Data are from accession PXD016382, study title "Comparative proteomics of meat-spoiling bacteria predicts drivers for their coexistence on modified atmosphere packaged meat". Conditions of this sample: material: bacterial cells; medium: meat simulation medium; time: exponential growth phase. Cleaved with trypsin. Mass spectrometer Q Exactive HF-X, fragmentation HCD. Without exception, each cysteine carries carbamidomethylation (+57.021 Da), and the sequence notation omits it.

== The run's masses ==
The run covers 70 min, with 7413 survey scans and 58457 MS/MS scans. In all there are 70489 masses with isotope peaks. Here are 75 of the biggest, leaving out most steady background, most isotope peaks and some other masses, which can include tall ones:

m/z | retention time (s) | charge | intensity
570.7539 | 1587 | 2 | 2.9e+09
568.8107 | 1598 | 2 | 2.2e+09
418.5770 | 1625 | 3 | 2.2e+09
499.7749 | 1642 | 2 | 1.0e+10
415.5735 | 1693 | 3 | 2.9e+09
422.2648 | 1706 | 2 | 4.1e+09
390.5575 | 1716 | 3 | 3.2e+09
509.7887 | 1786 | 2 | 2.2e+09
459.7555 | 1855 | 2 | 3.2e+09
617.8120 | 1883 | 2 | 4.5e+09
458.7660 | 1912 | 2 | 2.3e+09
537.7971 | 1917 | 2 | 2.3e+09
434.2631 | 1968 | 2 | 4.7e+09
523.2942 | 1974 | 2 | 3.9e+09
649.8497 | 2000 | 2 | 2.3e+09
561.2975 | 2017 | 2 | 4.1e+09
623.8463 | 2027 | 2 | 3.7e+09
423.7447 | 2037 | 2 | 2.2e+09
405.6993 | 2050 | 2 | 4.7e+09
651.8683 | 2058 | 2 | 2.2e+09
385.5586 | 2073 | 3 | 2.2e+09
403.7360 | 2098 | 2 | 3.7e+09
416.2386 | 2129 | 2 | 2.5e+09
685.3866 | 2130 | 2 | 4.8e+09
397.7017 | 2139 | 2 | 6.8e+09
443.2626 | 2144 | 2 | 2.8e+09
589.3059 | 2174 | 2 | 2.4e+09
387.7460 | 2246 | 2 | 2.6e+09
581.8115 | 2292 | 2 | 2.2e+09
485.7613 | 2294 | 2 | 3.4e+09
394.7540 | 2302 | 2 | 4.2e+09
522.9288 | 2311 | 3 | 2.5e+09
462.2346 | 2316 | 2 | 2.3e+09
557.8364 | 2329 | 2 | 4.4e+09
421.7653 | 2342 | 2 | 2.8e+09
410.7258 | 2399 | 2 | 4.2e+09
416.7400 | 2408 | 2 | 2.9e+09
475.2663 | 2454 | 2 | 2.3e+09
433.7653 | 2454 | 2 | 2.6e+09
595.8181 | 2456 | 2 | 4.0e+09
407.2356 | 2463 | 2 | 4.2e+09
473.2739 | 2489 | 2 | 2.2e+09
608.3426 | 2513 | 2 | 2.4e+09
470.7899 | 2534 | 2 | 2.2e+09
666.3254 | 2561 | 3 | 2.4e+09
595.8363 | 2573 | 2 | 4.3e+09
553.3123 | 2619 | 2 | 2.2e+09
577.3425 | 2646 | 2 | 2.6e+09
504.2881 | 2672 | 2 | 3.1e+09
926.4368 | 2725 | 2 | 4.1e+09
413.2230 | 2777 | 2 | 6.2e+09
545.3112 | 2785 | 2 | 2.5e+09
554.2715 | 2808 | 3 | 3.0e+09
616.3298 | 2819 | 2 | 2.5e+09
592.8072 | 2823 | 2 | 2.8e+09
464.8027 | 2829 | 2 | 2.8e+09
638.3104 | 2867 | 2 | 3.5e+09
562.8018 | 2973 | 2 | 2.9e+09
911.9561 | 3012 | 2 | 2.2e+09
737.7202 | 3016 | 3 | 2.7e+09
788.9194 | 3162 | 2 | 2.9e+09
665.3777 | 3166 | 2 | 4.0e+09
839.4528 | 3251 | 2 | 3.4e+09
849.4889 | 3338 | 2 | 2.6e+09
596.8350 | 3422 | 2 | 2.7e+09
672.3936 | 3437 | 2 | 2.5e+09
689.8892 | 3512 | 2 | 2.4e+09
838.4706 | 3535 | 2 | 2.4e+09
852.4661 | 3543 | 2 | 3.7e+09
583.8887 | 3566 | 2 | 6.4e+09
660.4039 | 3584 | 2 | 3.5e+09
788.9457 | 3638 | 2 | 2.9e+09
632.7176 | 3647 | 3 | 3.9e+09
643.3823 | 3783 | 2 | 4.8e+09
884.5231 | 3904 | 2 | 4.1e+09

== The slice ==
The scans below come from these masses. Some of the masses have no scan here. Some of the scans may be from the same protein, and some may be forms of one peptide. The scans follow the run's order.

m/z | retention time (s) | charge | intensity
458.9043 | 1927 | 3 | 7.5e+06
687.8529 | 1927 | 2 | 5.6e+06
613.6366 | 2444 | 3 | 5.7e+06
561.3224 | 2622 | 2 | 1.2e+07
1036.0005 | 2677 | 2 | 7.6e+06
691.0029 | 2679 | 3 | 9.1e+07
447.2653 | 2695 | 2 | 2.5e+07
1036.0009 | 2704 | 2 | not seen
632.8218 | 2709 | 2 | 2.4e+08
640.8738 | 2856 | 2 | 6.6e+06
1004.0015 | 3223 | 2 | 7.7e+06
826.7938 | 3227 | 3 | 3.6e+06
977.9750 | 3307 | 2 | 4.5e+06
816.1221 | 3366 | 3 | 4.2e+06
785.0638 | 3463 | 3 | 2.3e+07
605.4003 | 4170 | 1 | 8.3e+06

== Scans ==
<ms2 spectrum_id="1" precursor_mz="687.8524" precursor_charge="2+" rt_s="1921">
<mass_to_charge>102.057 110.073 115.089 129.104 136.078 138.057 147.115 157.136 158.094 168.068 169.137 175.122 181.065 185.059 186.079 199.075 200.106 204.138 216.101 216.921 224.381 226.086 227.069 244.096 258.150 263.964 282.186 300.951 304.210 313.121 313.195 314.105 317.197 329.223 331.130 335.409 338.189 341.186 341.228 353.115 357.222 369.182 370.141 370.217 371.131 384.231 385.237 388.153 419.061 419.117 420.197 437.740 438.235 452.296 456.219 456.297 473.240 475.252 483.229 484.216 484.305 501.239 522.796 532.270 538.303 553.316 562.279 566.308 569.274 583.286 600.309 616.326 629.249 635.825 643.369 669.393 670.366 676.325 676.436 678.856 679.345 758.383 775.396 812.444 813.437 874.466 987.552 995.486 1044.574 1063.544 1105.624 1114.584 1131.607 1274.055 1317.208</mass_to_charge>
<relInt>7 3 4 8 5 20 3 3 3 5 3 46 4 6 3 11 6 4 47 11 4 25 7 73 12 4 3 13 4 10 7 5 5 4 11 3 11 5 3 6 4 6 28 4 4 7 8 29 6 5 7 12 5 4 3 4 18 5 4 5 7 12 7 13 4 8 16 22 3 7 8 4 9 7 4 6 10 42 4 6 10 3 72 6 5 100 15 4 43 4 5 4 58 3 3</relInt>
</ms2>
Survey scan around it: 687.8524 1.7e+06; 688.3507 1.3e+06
Marked peaks:
- 175.122: y1 +R
- 338.189: y2 +Y
- 475.252: y3 +H
- 562.279: y4 +S
- 676.325: y5 +N
- 775.396: y6 +V
- 874.466: y7 +V
- 437.740: y7^2
- 987.552: y8 +I
- 1044.574: y9 +G
- 522.796: y9^2
- 1131.607: y10 +S
- 566.308: y10^2
- 244.096: b2 +NE
- 331.130: b3 +S
- 388.153: b4 +G
- 501.239: b5 +I
- 600.309: b6 +V
- 158.094: y1-NH3
- 1114.584: y10-NH3
- 226.086: b2-H2O
- 227.069: b2-NH3
- 313.121: b3-H2O
- 314.105: b3-NH3
- 370.141: b4-H2O
- 483.229: b5-H2O
- 484.216: b5-NH3
- 583.286: b6-NH3
- 216.101: a2
- 473.240: a5
- 679.345: precursor-NH3^2
- 258.150: SGI internal
- 102.057: E immonium
- 110.073: H immonium
- 136.078: Y immonium
Call: NESGIVVNSHYR 99%
Protein: Homoserine dehydrogenase (hom, A0A1D2KIY0)

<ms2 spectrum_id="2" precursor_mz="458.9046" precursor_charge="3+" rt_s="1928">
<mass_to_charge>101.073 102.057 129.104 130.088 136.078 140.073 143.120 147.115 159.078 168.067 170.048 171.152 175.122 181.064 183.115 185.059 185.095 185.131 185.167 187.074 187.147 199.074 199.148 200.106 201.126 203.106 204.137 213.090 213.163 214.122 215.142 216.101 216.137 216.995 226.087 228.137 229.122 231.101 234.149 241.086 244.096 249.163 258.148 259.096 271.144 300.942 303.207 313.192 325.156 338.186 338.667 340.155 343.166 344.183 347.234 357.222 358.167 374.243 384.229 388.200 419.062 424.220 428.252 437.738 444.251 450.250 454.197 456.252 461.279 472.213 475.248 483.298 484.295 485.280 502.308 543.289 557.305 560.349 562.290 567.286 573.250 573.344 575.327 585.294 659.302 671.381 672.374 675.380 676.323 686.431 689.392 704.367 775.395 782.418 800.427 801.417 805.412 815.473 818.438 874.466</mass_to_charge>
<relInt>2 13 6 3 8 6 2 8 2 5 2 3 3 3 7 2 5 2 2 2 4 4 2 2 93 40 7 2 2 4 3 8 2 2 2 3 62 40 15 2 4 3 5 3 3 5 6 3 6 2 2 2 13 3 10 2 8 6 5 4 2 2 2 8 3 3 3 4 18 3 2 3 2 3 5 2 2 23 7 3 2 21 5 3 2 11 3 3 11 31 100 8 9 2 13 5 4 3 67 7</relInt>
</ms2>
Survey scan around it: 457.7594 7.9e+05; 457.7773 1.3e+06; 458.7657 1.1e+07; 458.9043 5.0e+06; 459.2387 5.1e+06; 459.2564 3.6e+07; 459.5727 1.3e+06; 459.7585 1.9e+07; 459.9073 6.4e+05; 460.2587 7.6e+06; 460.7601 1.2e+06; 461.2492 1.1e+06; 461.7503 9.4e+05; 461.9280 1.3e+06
The same neutral mass as scan 1, in a different charge state and at about the same time. Recurring here: that scan's b2, y1, y2, y3, y5, y6, y7 and y7^2.
Marked peaks:
- 175.122: y1 +R
- 338.186: y2 +Y
- 475.248: y3 +H
- 676.323: y5 +NS
- 338.667: y5^2
- 775.395: y6 +V
- 388.200: y6^2
- 874.466: y7 +V
- 437.738: y7^2
- 244.096: b2 +NE
- 659.302: y5-NH3
- 485.280: y8-H2O^2
- 557.305: y10-H2O^2
- 226.087: b2-H2O
- 216.101: a2
- 102.057: E immonium
- 136.078: Y immonium
Call: NESGIVVNSHYR 90%
Protein: Homoserine dehydrogenase (hom, A0A1D2KIY0)
Probably mixed in: TELAQAVGK, charge 2, m/z 458.77; its peaks: y1 147.115, y2 204.137, b2 231.101, y3 303.207, y4 374.243, y5 502.308, b5 543.289, y6 573.344, y7 686.431, y8 815.473

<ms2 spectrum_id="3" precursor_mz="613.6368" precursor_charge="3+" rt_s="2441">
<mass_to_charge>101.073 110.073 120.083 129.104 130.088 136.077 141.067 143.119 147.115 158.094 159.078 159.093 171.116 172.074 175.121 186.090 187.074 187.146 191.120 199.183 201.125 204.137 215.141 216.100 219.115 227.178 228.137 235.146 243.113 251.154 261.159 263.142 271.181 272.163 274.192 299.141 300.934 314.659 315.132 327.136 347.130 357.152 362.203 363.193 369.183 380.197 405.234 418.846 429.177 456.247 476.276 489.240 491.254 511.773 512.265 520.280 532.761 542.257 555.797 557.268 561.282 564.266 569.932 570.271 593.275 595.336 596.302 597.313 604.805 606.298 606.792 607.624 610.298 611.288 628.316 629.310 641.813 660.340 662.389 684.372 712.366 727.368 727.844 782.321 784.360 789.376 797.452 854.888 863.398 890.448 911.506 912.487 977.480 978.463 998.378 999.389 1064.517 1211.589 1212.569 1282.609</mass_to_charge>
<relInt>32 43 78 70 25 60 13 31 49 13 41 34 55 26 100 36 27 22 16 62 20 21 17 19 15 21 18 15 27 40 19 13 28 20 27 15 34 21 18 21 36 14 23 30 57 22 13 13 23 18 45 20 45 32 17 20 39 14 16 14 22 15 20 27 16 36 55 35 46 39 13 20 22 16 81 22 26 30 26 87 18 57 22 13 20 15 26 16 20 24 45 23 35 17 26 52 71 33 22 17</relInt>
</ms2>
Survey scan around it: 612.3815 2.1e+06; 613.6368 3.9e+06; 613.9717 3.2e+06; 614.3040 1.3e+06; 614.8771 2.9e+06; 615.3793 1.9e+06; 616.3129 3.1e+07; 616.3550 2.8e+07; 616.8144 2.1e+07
Marked peaks:
- 147.115: y1 +K
- 261.159: y2 +N
- 362.203: y3 +T
- 491.254: y4 +E
- 314.659: y5^2 +H
- 727.368: y6 +V
- 890.448: y7 +Y
- 977.480: y8 +S
- 489.240: y8^2
- 1064.517: y9 +S
- 532.761: y9^2
- 606.298: y10^2 +F
- 1282.609: y11 +A
- 641.813: y11^2
- 784.360: y14^2 +NGN
- 863.398: y16^2 +GT
- 171.116: b2 +LG
- 272.163: b3 +T
- 557.268: b6 +NGN
- 628.316: b7 +A
- 1211.589: b12
- 129.104: y1-H2O
- 130.088: y1-NH3
- 854.888: y16-NH3^2
- 369.183: b4-NH3
- 610.298: b7-H2O
- 611.288: b7-NH3
- 143.119: a2
- 607.624: precursor-H2O^3
- 243.113: GNA internal
- 110.073: H immonium
- 120.083: F immonium
- 136.077: Y immonium
Call: LGTNGNAFSSYVHETNK 99%
Protein: Homoserine dehydrogenase (hom, A0A1D2KIY0)

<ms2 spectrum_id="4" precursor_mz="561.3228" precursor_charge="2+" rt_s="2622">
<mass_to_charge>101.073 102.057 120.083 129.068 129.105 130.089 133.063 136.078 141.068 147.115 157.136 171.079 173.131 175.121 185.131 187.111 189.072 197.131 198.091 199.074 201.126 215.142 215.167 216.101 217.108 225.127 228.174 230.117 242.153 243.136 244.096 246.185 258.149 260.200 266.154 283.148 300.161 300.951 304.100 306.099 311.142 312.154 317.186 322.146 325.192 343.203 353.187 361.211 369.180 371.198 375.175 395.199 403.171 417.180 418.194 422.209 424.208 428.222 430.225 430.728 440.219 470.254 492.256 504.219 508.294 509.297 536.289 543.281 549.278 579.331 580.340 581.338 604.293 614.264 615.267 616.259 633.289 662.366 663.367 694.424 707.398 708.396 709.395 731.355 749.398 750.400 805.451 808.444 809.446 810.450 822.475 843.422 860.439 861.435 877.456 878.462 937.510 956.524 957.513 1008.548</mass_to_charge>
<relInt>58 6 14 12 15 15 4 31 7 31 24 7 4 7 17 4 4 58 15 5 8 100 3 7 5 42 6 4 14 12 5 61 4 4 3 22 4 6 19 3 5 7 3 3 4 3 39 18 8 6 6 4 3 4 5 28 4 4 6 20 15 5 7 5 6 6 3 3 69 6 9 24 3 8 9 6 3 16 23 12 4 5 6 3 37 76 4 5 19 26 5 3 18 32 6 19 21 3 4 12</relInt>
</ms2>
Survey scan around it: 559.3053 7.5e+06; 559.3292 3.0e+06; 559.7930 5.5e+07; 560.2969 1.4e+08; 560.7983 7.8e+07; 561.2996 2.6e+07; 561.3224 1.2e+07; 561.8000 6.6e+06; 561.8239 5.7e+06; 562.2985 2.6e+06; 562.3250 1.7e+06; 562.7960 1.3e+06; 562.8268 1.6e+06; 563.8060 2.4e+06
Marked peaks:
- 147.115: y1 +K
- 260.200: y2 +I
- 581.338: y5 +GYT
- 694.424: y6 +L
- 822.475: y7 +Q
- 937.510: y8 +D
- 1008.548: y9 +A
- 185.131: b2 +LA
- 300.161: b3 +D
- 428.222: b4 +Q
- 129.105: y1-H2O
- 130.089: y1-NH3
- 805.451: y7-NH3
- 957.513: b9-H2O
- 157.136: a2
- 101.073: Q immonium
- 136.078: Y immonium
Call: LADQLGYTIK 99%
Protein: Homoserine dehydrogenase (hom, A0A1D2KIY0)
Probably mixed in: ELQSLGMDVK, charge 2, m/z 560.30; its peaks: b2 243.136, y2 246.185, y3 361.211, b3 371.198, y4 492.256, y5 549.278, y6 662.366, y7 749.398, y8 877.456

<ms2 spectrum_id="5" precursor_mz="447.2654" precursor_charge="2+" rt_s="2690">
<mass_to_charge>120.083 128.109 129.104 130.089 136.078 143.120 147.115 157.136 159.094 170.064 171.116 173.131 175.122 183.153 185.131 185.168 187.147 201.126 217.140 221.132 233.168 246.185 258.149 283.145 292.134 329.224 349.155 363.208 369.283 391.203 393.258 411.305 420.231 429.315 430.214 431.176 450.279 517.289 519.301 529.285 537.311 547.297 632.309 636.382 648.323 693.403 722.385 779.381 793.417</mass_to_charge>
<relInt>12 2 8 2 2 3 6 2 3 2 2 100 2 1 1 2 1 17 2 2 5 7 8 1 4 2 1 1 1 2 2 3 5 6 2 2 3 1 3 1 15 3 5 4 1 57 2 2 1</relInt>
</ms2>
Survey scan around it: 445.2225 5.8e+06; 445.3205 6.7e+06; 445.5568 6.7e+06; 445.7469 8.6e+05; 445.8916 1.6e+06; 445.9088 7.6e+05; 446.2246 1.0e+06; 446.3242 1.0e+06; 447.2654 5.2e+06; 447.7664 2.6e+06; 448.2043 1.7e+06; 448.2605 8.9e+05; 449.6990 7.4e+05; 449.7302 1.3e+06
Marked peaks:
- 147.115: y1 +K
- 246.185: y2 +V
- 393.258: y3 +F
- 450.279: y4 +G
- 537.311: y5 +S
- 636.382: y6 +V
- 693.403: y7 +G
- 201.126: b2 +SL
- 258.149: b3 +G
- 129.104: y1-H2O
- 130.089: y1-NH3
- 519.301: y5-H2O
- 173.131: a2
- 143.120: LG-CO internal
- 171.116: LG internal
- 292.134: SGF internal
- 391.203: VSGF internal
- 120.083: F immonium
Call: SLGVSGFVK 99%
Protein: Serine/threonine phosphatase stp (prpC, A0A1D2L429)

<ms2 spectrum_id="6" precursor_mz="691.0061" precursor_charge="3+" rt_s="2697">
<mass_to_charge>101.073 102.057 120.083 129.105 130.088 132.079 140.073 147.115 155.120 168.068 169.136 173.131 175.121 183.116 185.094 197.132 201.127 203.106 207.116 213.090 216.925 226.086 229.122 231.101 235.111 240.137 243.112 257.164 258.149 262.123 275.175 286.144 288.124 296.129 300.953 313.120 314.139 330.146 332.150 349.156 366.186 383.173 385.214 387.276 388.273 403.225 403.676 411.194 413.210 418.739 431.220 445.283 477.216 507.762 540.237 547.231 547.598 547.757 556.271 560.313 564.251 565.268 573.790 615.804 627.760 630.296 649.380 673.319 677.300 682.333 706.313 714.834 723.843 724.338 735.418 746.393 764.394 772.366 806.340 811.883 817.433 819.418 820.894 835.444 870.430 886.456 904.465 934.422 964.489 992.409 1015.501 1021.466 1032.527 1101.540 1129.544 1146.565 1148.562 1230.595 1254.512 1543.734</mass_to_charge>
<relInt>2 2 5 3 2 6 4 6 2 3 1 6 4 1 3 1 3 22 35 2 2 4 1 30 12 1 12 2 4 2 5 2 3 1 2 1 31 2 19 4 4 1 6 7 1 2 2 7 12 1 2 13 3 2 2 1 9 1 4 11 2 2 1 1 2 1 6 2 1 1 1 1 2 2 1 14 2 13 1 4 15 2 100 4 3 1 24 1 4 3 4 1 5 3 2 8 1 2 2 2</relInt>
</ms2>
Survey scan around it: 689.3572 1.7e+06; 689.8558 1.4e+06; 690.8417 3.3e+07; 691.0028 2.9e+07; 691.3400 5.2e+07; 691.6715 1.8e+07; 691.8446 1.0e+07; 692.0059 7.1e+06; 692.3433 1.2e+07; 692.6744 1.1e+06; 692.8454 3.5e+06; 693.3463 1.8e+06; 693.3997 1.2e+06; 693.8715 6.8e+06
Marked peaks:
- 175.121: y1 +R
- 387.276: y3 +IV
- 649.380: y5 +FD
- 835.444: y7 +AD
- 964.489: y8 +E
- 1101.540: y9 +H
- 1230.595: y10 +E
- 615.804: y10^2
- 673.319: y11^2 +D
- 723.843: y12^2 +T
- 1543.734: y13 +P
- 772.366: y13^2
- 820.894: y14^2 +P
- 870.430: y15^2 +V
- 231.101: b2 +TE
- 332.150: b3 +T
- 431.220: b4 +V
- 257.164: y2-NH3
- 746.393: y6-H2O
- 817.433: y7-H2O
- 714.834: y12-H2O^2
- 811.883: y14-H2O^2
- 213.090: b2-H2O
- 314.139: b3-H2O
- 413.210: b4-H2O
- 203.106: a2
- 403.225: a4
- 169.136: VP-CO internal
- 173.131: TV-CO internal
- 183.116: TV-H2O internal
- 197.132: VP internal
- 201.127: TV internal
- 229.122: DI internal
- 411.194: PPTD internal
- 540.237: PPTDE internal
- 677.300: PPTDEH internal
- 102.057: E immonium
- 120.083: F immonium
- 724.338: y12^2 M+1
Call: TETVPPTDEHEADFDIVR 99%
Protein: Ribosome hibernation promoting factor (raiA, A0A1D2KJE2)

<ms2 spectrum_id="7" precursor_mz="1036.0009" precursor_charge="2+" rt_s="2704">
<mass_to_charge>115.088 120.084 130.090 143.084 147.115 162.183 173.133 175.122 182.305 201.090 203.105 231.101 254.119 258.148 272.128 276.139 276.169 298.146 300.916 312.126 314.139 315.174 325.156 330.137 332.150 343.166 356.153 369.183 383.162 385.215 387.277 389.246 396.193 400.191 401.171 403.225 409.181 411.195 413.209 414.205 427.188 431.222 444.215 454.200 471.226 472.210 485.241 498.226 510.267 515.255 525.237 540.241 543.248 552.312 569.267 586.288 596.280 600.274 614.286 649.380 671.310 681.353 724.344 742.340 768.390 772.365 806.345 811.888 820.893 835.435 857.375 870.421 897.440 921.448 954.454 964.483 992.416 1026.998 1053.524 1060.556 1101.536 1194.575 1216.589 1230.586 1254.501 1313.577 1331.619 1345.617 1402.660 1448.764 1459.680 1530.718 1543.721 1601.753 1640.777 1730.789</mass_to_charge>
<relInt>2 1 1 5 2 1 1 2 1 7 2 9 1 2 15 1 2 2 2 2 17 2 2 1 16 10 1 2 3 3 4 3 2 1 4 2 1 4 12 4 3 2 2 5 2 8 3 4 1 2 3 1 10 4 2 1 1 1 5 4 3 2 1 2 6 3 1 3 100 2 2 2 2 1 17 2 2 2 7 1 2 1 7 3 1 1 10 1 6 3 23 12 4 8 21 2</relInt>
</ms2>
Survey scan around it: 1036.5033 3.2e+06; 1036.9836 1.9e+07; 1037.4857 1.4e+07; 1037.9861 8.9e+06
The same neutral mass as scan 6, at another charge and at about the same time. Recurring here: scan 6's y7, y8, y9, y10, y13, y13^2, y14^2 and y15^2.
Marked peaks:
- 175.122: y1 +R
- 387.277: y3 +IV
- 649.380: y5 +FD
- 835.435: y7 +AD
- 964.483: y8 +E
- 1101.536: y9 +H
- 1230.586: y10 +E
- 1345.617: y11 +D
- 1543.721: y13 +PT
- 772.365: y13^2
- 1640.777: y14 +P
- 820.893: y14^2
- 870.421: y15^2 +V
- 231.101: b2 +TE
- 332.150: b3 +T
- 431.222: b4 +V
- 811.888: y14-H2O^2
- 314.139: b3-H2O
- 413.209: b4-H2O
- 510.267: b5-H2O
- 203.105: a2
- 403.225: a4
- 1026.998: precursor-H2O^2
- 201.090: EA internal
- 411.195: PPTD internal
- 540.241: PPTDE internal
- 120.084: F immonium
Call: TETVPPTDEHEADFDIVR 99%
Protein: Ribosome hibernation promoting factor (raiA, A0A1D2KJE2)
Probably mixed in: AAEAEAAGADYVGESEYLEK, charge 2, m/z 1036.98; its peaks: b2 143.084, y1 147.115, b3 272.128, b4 343.166, y3 389.246, b5 472.210, b6 543.248, y4 552.312, b7 614.286, b8 671.310, y5 681.353, y6 768.390, b10 857.375, y8 954.454, y9 1053.524, y10 1216.589, y11 1331.619, y12 1402.660, y13 1459.680, y14 1530.718, y15 1601.753, y16 1730.789

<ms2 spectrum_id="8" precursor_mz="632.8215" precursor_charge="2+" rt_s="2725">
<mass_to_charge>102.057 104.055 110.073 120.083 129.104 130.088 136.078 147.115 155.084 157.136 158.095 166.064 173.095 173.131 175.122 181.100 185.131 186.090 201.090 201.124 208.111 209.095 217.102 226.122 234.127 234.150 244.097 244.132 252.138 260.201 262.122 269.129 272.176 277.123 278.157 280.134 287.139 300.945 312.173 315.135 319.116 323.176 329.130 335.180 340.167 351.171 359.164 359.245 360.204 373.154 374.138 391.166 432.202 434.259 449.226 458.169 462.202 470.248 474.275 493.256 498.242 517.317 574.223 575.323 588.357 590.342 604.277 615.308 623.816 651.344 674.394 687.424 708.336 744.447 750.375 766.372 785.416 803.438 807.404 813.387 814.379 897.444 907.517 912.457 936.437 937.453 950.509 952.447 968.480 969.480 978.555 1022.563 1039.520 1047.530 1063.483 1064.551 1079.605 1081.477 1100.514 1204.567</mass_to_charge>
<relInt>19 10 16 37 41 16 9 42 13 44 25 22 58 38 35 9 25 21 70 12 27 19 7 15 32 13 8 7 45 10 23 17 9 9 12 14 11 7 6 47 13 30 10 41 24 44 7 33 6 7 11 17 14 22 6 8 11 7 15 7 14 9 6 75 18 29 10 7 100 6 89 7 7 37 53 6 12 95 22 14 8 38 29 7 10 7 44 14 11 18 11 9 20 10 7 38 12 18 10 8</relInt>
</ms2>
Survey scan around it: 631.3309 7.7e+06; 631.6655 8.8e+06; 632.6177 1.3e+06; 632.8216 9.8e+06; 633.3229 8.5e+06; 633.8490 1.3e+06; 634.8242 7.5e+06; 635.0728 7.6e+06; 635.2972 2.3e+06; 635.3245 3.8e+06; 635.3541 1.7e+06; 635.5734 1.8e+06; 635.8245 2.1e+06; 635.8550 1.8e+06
Marked peaks:
- 175.122: y1 +R
- 359.245: y3 +AI
- 474.275: y4 +D
- 575.323: y5 +T
- 674.394: y6 +V
- 803.438: y7 +E
- 950.509: y8 +F
- 1064.551: y9 +N
- 201.090: b2 +AE
- 315.135: b3 +N
- 462.202: b4 +F
- 158.095: y1-NH3
- 1047.530: y9-NH3
- 574.223: b5-NH3
- 173.095: a2
- 287.139: a3
- 623.816: precursor-H2O^2
- 373.154: ENF-H2O internal
- 391.166: ENF internal
- 102.057: E immonium
- 120.083: F immonium
Call: AENFEVTDAIR 99%
Protein: Ribosome hibernation promoting factor (raiA, A0A1D2KJE2)
Probably mixed in: QPAAFCGVVGMK, charge 2, m/z 632.81; its peaks: y1 147.115, b2 226.122, y2 278.157, y3 335.180, y6 590.342, y7 750.375, y8 897.444, y9 968.480, y10 1039.520

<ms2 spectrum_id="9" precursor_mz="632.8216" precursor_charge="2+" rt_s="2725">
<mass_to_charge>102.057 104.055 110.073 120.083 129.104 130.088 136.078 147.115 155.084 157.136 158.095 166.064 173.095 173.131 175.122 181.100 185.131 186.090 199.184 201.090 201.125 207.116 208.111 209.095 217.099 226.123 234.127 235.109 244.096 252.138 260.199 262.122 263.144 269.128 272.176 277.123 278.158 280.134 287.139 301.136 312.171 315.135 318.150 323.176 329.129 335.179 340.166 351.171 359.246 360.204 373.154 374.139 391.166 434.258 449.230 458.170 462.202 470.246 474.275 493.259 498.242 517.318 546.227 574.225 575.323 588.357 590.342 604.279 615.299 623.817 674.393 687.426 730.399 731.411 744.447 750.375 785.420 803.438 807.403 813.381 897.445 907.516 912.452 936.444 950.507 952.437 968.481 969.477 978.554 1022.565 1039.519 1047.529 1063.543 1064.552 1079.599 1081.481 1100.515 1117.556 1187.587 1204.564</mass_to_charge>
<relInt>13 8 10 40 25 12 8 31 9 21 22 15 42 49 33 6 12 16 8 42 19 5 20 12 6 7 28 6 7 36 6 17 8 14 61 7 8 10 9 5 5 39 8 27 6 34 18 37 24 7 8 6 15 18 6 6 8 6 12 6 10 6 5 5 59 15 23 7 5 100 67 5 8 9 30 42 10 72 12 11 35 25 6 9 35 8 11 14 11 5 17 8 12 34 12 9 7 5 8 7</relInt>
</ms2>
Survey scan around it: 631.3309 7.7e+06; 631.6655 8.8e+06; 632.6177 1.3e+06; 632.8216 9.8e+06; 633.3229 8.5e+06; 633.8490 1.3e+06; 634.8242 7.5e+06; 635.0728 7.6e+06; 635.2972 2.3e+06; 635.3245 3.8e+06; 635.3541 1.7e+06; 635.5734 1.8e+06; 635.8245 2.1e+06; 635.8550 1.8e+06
The same precursor as scan 8 and at about the same time. Recurring here: that scan's y1, y3, y4, y5, y6, y7, y8 and y9.
Marked peaks:
- 175.122: y1 +R
- 359.246: y3 +AI
- 474.275: y4 +D
- 575.323: y5 +T
- 674.393: y6 +V
- 803.438: y7 +E
- 950.507: y8 +F
- 1064.552: y9 +N
- 201.090: b2 +AE
- 315.135: b3 +N
- 462.202: b4 +F
- 158.095: y1-NH3
- 785.420: y7-H2O
- 1047.529: y9-NH3
- 574.225: b5-NH3
- 173.095: a2
- 287.139: a3
- 623.817: precursor-H2O^2
- 373.154: ENF-H2O internal
- 391.166: ENF internal
- 102.057: E immonium
- 120.083: F immonium
Call: AENFEVTDAIR 99%
Protein: Ribosome hibernation promoting factor (raiA, A0A1D2KJE2)

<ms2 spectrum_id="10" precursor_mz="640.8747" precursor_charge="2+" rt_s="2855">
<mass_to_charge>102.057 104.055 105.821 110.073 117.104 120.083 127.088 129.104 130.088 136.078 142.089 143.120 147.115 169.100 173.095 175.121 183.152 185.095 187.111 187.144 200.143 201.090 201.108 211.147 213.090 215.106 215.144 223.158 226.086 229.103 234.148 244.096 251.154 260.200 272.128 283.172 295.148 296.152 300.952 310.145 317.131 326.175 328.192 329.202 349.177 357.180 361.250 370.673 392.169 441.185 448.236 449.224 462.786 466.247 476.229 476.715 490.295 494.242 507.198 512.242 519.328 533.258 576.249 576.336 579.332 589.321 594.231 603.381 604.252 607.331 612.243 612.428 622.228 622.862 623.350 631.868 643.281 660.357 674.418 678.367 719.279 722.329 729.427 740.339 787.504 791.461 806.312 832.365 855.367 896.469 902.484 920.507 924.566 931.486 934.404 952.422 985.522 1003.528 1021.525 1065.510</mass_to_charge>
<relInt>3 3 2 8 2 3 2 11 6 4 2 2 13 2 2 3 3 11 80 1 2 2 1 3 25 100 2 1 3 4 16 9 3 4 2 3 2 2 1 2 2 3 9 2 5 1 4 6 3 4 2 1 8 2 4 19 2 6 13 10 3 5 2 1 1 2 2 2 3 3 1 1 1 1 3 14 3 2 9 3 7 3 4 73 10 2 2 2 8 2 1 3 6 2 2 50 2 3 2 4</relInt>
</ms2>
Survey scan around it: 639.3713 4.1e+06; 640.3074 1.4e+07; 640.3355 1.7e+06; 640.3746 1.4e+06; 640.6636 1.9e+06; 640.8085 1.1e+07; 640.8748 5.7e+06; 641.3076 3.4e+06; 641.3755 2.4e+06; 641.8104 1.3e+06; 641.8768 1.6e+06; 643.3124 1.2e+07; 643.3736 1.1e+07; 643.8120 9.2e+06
Marked peaks:
- 147.115: y1 +K
- 260.200: y2 +L
- 361.250: y3 +T
- 490.295: y4 +E
- 603.381: y5 +L
- 674.418: y6 +A
- 787.504: y7 +L
- 924.566: y8 +H
- 462.786: y8^2
- 519.328: y9^2 +L
- 244.096: b2 +EN
- 357.180: b3 +L
- 494.242: b4 +H
- 607.331: b5 +L
- 678.367: b6 +A
- 129.104: y1-H2O
- 130.088: y1-NH3
- 329.202: y6-NH3^2
- 226.086: b2-H2O
- 476.229: b4-H2O
- 589.321: b5-H2O
- 660.357: b6-H2O
- 902.484: b8-H2O
- 1003.528: b9-H2O
- 102.057: a1
- 466.247: a4
- 579.332: a5
- 631.868: precursor-H2O^2
- 110.073: H immonium
Call: ENLHLALETLK 99%
Protein: Homoserine dehydrogenase (hom, A0A1D2KIY0)

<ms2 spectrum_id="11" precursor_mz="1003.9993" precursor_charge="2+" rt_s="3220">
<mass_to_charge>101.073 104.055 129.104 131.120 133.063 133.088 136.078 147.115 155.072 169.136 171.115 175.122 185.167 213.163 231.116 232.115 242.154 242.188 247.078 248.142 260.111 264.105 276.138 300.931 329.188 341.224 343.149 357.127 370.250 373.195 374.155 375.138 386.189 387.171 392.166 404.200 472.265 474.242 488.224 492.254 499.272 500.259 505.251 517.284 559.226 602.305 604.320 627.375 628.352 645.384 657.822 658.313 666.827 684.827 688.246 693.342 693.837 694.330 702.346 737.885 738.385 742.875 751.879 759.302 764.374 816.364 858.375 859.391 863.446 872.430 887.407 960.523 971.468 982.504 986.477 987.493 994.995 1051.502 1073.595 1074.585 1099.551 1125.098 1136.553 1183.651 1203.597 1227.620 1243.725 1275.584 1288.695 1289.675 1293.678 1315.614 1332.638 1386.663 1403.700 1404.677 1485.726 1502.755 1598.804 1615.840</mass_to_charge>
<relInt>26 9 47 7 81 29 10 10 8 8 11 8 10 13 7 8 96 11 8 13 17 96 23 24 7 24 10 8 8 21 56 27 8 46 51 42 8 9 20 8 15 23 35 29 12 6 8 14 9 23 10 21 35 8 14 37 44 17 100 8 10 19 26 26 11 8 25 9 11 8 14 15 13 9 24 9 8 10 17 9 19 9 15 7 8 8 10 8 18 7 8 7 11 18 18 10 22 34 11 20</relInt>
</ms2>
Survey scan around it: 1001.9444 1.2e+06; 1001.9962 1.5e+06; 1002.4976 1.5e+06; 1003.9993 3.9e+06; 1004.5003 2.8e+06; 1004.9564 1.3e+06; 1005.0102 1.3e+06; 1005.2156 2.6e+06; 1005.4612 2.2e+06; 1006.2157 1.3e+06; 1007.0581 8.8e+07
Marked peaks:
- 133.063: y1 +N
- 264.105: y2 +M
- 392.166: y3 +Q
- 505.251: y4 +L
- 604.320: y5 +V
- 276.138: b2 +QF
- 404.200: b3 +Q
- 517.284: b4 +L
- 645.384: b5 +K
- 1203.597: b10
- 602.305: b10^2
- 1332.638: b11 +E
- 666.827: b11^2
- 702.346: b12^2 +A
- 1502.755: b13 +V
- 751.879: b13^2
- 1615.840: b14 +L
- 247.078: y2-NH3
- 374.155: y3-H2O
- 375.138: y3-NH3
- 488.224: y4-NH3
- 386.189: b3-H2O
- 387.171: b3-NH3
- 499.272: b4-H2O
- 500.259: b4-NH3
- 627.375: b5-H2O
- 628.352: b5-NH3
- 1315.614: b11-NH3
- 657.822: b11-H2O^2
- 658.313: b11-NH3^2
- 1386.663: b12-NH3
- 693.342: b12-H2O^2
- 693.837: b12-NH3^2
- 1485.726: b13-NH3
- 742.875: b13-H2O^2
- 1598.804: b14-NH3
- 863.446: b15-H2O^2
- 101.073: a1
- 248.142: a2
- 994.995: precursor-H2O^2
- 171.115: AV internal
- 185.167: VL-CO internal
- 213.163: VL internal
- 232.115: QM-CO internal
- 242.154: QL internal
- 242.188: LK internal
- 260.111: QM internal
- 341.224: VLQ internal
- 343.149: PMN internal
- 370.250: QLK internal
- 373.195: LQM internal
- 472.265: VLQM internal
- 559.226: PMNSE internal
- 104.055: M immonium
Call: QFQLKPMNSEEAVLQMN 99%
Protein: Ribosome hibernation promoting factor (raiA, A0A1D2KJE2)

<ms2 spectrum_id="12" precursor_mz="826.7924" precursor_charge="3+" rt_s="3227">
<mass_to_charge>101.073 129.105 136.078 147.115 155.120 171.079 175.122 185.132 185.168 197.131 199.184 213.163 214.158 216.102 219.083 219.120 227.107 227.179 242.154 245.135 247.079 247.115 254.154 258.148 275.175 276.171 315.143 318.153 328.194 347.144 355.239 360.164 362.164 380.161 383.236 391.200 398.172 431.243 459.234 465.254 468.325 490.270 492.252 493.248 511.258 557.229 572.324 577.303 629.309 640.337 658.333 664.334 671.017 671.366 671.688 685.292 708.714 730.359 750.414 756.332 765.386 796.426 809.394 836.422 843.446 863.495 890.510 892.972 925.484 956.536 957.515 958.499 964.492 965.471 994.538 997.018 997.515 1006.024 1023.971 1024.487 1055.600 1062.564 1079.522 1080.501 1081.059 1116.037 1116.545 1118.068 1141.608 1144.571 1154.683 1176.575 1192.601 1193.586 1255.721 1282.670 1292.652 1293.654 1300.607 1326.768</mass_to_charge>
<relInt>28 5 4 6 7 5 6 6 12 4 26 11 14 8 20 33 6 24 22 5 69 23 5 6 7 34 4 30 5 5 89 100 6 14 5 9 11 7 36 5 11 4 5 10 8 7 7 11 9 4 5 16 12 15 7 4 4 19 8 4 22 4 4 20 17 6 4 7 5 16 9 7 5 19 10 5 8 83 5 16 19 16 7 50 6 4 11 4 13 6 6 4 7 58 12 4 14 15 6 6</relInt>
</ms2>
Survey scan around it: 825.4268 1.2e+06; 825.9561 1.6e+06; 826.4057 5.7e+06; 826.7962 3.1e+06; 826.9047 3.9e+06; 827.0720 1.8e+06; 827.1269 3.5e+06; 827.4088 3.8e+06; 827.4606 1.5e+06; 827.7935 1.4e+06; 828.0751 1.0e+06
Marked peaks:
- 175.122: y1 +R
- 492.252: y4 +ETS
- 629.309: y5 +H
- 730.359: y6 +T
- 843.446: y7 +I
- 956.536: y8 +I
- 1055.600: y9 +V
- 1255.721: y11 +TV
- 1326.768: y12 +A
- 892.972: y16^2
- 1006.024: y18^2 +PE
- 1062.564: y19^2 +L
- 708.714: y19^3
- 227.179: b2 +IL
- 355.239: b3 +Q
- 468.325: b4 +L
- 997.018: y18-H2O^2
- 997.515: y18-NH3^2
- 199.184: a2
- 557.229: PESNE internal
- 685.292: PESNEQ internal
- 101.073: Q immonium
Call: ILQLPESNEQATVVIITHETSR 90%
Protein: Homoserine dehydrogenase (hom, A0A1D2KIY0)
Probably mixed in: DMLVLDEATSSVDTR, charge 2, m/z 826.41; its peaks: b2 247.079, y2 276.171, b3 360.164, y3 391.200, b4 459.234, y4 490.270, b5 572.324, y5 577.303, y6 664.334, y7 765.386, y8 836.422, y9 965.471, y10 1080.501, y11 1193.586, y12 1292.652

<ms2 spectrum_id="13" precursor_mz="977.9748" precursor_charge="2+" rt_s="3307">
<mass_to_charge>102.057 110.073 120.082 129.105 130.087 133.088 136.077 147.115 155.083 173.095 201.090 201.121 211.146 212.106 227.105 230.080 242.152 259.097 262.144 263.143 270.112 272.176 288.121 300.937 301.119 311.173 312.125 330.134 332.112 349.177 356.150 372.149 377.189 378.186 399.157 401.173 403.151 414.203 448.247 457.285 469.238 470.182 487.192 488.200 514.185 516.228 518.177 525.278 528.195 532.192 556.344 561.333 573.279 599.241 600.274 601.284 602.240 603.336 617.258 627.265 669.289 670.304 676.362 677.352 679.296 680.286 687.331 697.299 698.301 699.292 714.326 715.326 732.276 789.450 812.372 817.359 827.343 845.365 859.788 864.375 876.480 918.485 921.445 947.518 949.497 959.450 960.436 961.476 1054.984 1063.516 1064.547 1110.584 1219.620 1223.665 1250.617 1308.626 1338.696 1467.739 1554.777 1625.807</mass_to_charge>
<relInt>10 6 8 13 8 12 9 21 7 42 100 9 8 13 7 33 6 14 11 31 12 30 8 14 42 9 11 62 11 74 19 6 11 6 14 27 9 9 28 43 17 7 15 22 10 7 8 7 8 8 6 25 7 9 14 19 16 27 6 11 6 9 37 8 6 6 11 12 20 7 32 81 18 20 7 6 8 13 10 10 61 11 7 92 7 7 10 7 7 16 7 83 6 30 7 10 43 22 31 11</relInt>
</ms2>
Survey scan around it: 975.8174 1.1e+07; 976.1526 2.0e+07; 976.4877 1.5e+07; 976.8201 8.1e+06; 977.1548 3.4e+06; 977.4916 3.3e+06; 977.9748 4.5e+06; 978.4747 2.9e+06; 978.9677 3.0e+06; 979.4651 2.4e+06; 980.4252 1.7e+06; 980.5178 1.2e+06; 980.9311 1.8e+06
Marked peaks:
- 147.115: y1 +K
- 262.144: y2 +D
- 349.177: y3 +S
- 448.247: y4 +V
- 561.333: y5 +L
- 676.362: y6 +D
- 789.450: y7 +I
- 876.480: y8 +S
- 947.518: y9 +A
- 1110.584: y10 +Y
- 1223.665: y11 +L
- 1338.696: y12 +D
- 1467.739: y13 +E
- 1554.777: y14 +S
- 1625.807: y15 +A
- 201.090: b2 +AE
- 330.134: b3 +E
- 401.173: b4 +A
- 732.276: b7 +SED
- 845.365: b8 +L
- 129.105: y1-H2O
- 130.087: y1-NH3
- 603.336: y11-H2O^2
- 312.125: b3-H2O
- 599.241: b6-H2O
- 173.095: a2
- 259.097: EE internal
- 270.112: EAS-H2O internal
- 288.121: EAS internal
- 332.112: SED internal
- 403.151: ASED internal
- 102.057: E immonium
- 136.077: Y immonium
Call: AEEASEDLYASIDLVSDK 99%
Protein: Ribosome hibernation promoting factor (raiA, A0A1D2KJE2)

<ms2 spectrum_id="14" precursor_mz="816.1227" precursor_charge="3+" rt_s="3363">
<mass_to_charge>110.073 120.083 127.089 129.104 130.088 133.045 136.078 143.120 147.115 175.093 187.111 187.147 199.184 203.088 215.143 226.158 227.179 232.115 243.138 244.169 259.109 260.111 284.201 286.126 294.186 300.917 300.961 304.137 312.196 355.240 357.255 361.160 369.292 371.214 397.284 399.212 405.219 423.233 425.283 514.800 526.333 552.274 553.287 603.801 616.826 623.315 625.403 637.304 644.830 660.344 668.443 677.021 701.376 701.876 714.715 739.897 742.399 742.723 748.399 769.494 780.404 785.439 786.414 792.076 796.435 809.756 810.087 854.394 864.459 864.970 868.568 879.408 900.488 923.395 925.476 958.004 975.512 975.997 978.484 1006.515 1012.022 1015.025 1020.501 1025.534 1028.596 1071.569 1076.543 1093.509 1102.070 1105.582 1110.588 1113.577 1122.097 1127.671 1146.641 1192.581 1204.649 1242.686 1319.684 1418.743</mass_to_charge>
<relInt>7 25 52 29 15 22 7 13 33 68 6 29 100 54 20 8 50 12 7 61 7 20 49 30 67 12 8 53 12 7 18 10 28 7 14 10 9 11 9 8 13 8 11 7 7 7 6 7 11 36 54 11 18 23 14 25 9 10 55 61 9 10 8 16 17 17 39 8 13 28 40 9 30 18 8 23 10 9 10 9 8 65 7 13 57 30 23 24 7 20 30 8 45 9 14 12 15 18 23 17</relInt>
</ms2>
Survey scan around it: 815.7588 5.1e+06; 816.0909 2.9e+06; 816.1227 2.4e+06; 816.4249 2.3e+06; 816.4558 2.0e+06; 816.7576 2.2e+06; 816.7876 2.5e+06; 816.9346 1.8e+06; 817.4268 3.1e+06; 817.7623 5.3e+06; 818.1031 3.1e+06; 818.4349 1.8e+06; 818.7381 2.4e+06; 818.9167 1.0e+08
Marked peaks:
- 147.115: y1 +K
- 244.169: y2 +P
- 357.255: y3 +L
- 668.443: y6 +PTL
- 769.494: y7 +T
- 868.568: y8 +V
- 1028.596: y9 +C
- 514.800: y9^2
- 1127.671: y10 +V
- 1242.686: y11 +D
- 1025.534: y19^2
- 1110.588: y21^2 +GI
- 227.179: b2 +LL
- 284.201: b3 +G
- 397.284: b4 +I
- 1105.582: b11
- 1204.649: b12 +V
- 1319.684: b13 +D
- 660.344: b13^2
- 1418.743: b14 +V
- 129.104: y1-H2O
- 130.088: y1-NH3
- 226.158: y2-H2O
- 423.233: b8-H2O^2
- 199.184: a2
- 369.292: a4
- 294.186: PTL-H2O internal
- 312.196: PTL internal
- 355.240: LGIA internal
- 361.160: CVT internal
- 425.283: PTLL internal
- 110.073: H immonium
- 133.045: C(cam) immonium
Call: LLGIAEEHNGAVDVCVTPTLLPK 90%
Protein: Homoserine dehydrogenase (hom, A0A1D2KIY0)
Probably mixed in: SGNLDPAVVPYLMEK, charge 2, m/z 816.93; its peaks: b3 259.109, y6 780.404, b11 1113.577, y10 1146.641

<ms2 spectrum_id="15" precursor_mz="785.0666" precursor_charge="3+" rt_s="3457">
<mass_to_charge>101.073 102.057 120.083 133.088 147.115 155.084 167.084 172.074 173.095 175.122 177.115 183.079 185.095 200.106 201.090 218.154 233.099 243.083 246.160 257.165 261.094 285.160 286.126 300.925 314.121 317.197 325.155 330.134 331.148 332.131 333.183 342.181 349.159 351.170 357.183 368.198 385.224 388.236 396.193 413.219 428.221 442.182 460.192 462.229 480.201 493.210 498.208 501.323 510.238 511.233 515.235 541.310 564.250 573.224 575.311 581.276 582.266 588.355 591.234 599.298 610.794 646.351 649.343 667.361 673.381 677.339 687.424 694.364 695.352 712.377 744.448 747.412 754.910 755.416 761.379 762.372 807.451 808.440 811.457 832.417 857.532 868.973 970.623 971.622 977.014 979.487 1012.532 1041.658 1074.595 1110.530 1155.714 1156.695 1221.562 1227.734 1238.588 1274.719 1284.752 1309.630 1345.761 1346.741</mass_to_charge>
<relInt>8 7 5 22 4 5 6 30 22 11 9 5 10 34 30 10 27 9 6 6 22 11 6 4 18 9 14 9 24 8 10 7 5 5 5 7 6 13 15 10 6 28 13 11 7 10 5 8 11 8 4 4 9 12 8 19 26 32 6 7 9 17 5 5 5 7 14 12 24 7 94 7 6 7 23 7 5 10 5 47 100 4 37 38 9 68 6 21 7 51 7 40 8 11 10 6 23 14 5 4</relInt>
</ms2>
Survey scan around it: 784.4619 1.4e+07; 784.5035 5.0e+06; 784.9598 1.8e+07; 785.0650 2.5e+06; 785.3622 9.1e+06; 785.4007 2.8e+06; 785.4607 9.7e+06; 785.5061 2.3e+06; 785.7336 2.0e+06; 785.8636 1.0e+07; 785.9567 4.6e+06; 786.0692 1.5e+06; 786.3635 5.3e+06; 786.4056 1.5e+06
Against scan 13, the neutral mass is about 398.24 Da heavier. Recurring here: scan 13's b2 and b3. Shifted by that mass: scan 13's y3 to 747.412 (y6 here), y6 to 1074.595 (y9 here), y8 to 1274.719 (y11 here), y9 to 1345.761 (y12 here).
Marked peaks:
- 175.122: y1 +R
- 747.412: y6
- 1074.595: y9 +DLV
- 1274.719: y11 +SI
- 1345.761: y12 +A
- 673.381: y12^2
- 754.910: y13^2 +Y
- 811.457: y14^2 +L
- 868.973: y15^2 +D
- 977.014: y17^2 +SE
- 1012.532: y18^2 +A
- 201.090: b2 +AE
- 330.134: b3 +E
- 183.079: b2-H2O
- 173.095: a2
- 102.057: E immonium
- 755.416: y13^2 M+1
Call: AEEASEDLYASIDLVSDKLER 90%
Protein: Ribosome hibernation promoting factor (raiA, A0A1D2KJE2)
Probably mixed in: EMAQMFADALEDAK, charge 2, m/z 785.36; its peaks: y1 147.115, y2 218.154, b2 261.094, b3 332.131, y3 333.183, b4 460.192, y4 462.229, y5 575.311, b5 591.234, y6 646.351, y7 761.379, y8 832.417, y9 979.487, y10 1110.530, y11 1238.588, y12 1309.630

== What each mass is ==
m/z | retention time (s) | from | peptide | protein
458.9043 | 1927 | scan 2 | NESGIVVNSHYR | hom
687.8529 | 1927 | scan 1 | NESGIVVNSHYR | hom
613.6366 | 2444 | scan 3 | LGTNGNAFSSYVHETNK | hom
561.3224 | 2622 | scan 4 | LADQLGYTIK | hom
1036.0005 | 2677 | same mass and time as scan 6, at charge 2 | TETVPPTDEHEADFDIVR | raiA
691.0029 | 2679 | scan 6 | TETVPPTDEHEADFDIVR | raiA
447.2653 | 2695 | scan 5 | SLGVSGFVK | prpC
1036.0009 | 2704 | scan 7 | TETVPPTDEHEADFDIVR | raiA
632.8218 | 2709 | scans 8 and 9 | AENFEVTDAIR | raiA
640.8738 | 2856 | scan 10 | ENLHLALETLK | hom
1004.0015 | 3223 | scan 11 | QFQLKPMNSEEAVLQMN | raiA
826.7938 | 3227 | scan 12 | ILQLPESNEQATVVIITHETSR | hom
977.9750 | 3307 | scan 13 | AEEASEDLYASIDLVSDK | raiA
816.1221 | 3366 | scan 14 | LLGIAEEHNGAVDVCVTPTLLPK | hom
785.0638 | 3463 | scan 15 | AEEASEDLYASIDLVSDKLER | raiA
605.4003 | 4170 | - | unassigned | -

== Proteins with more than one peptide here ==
- Scans 1, 2, 3, 4, 10, 12 and 14: 6 peptides of Homoserine dehydrogenase (hom, A0A1D2KIY0). These scans cover residues 238-270, 323-339 and 379-423 of its 426 residues.
- Scans 6, 7, 8, 9, 11, 13 and 15: 5 peptides of Ribosome hibernation promoting factor (raiA, A0A1D2KJE2). These scans cover residues 8-18, 67-87, 109-126 and 129-145 of its 179 residues.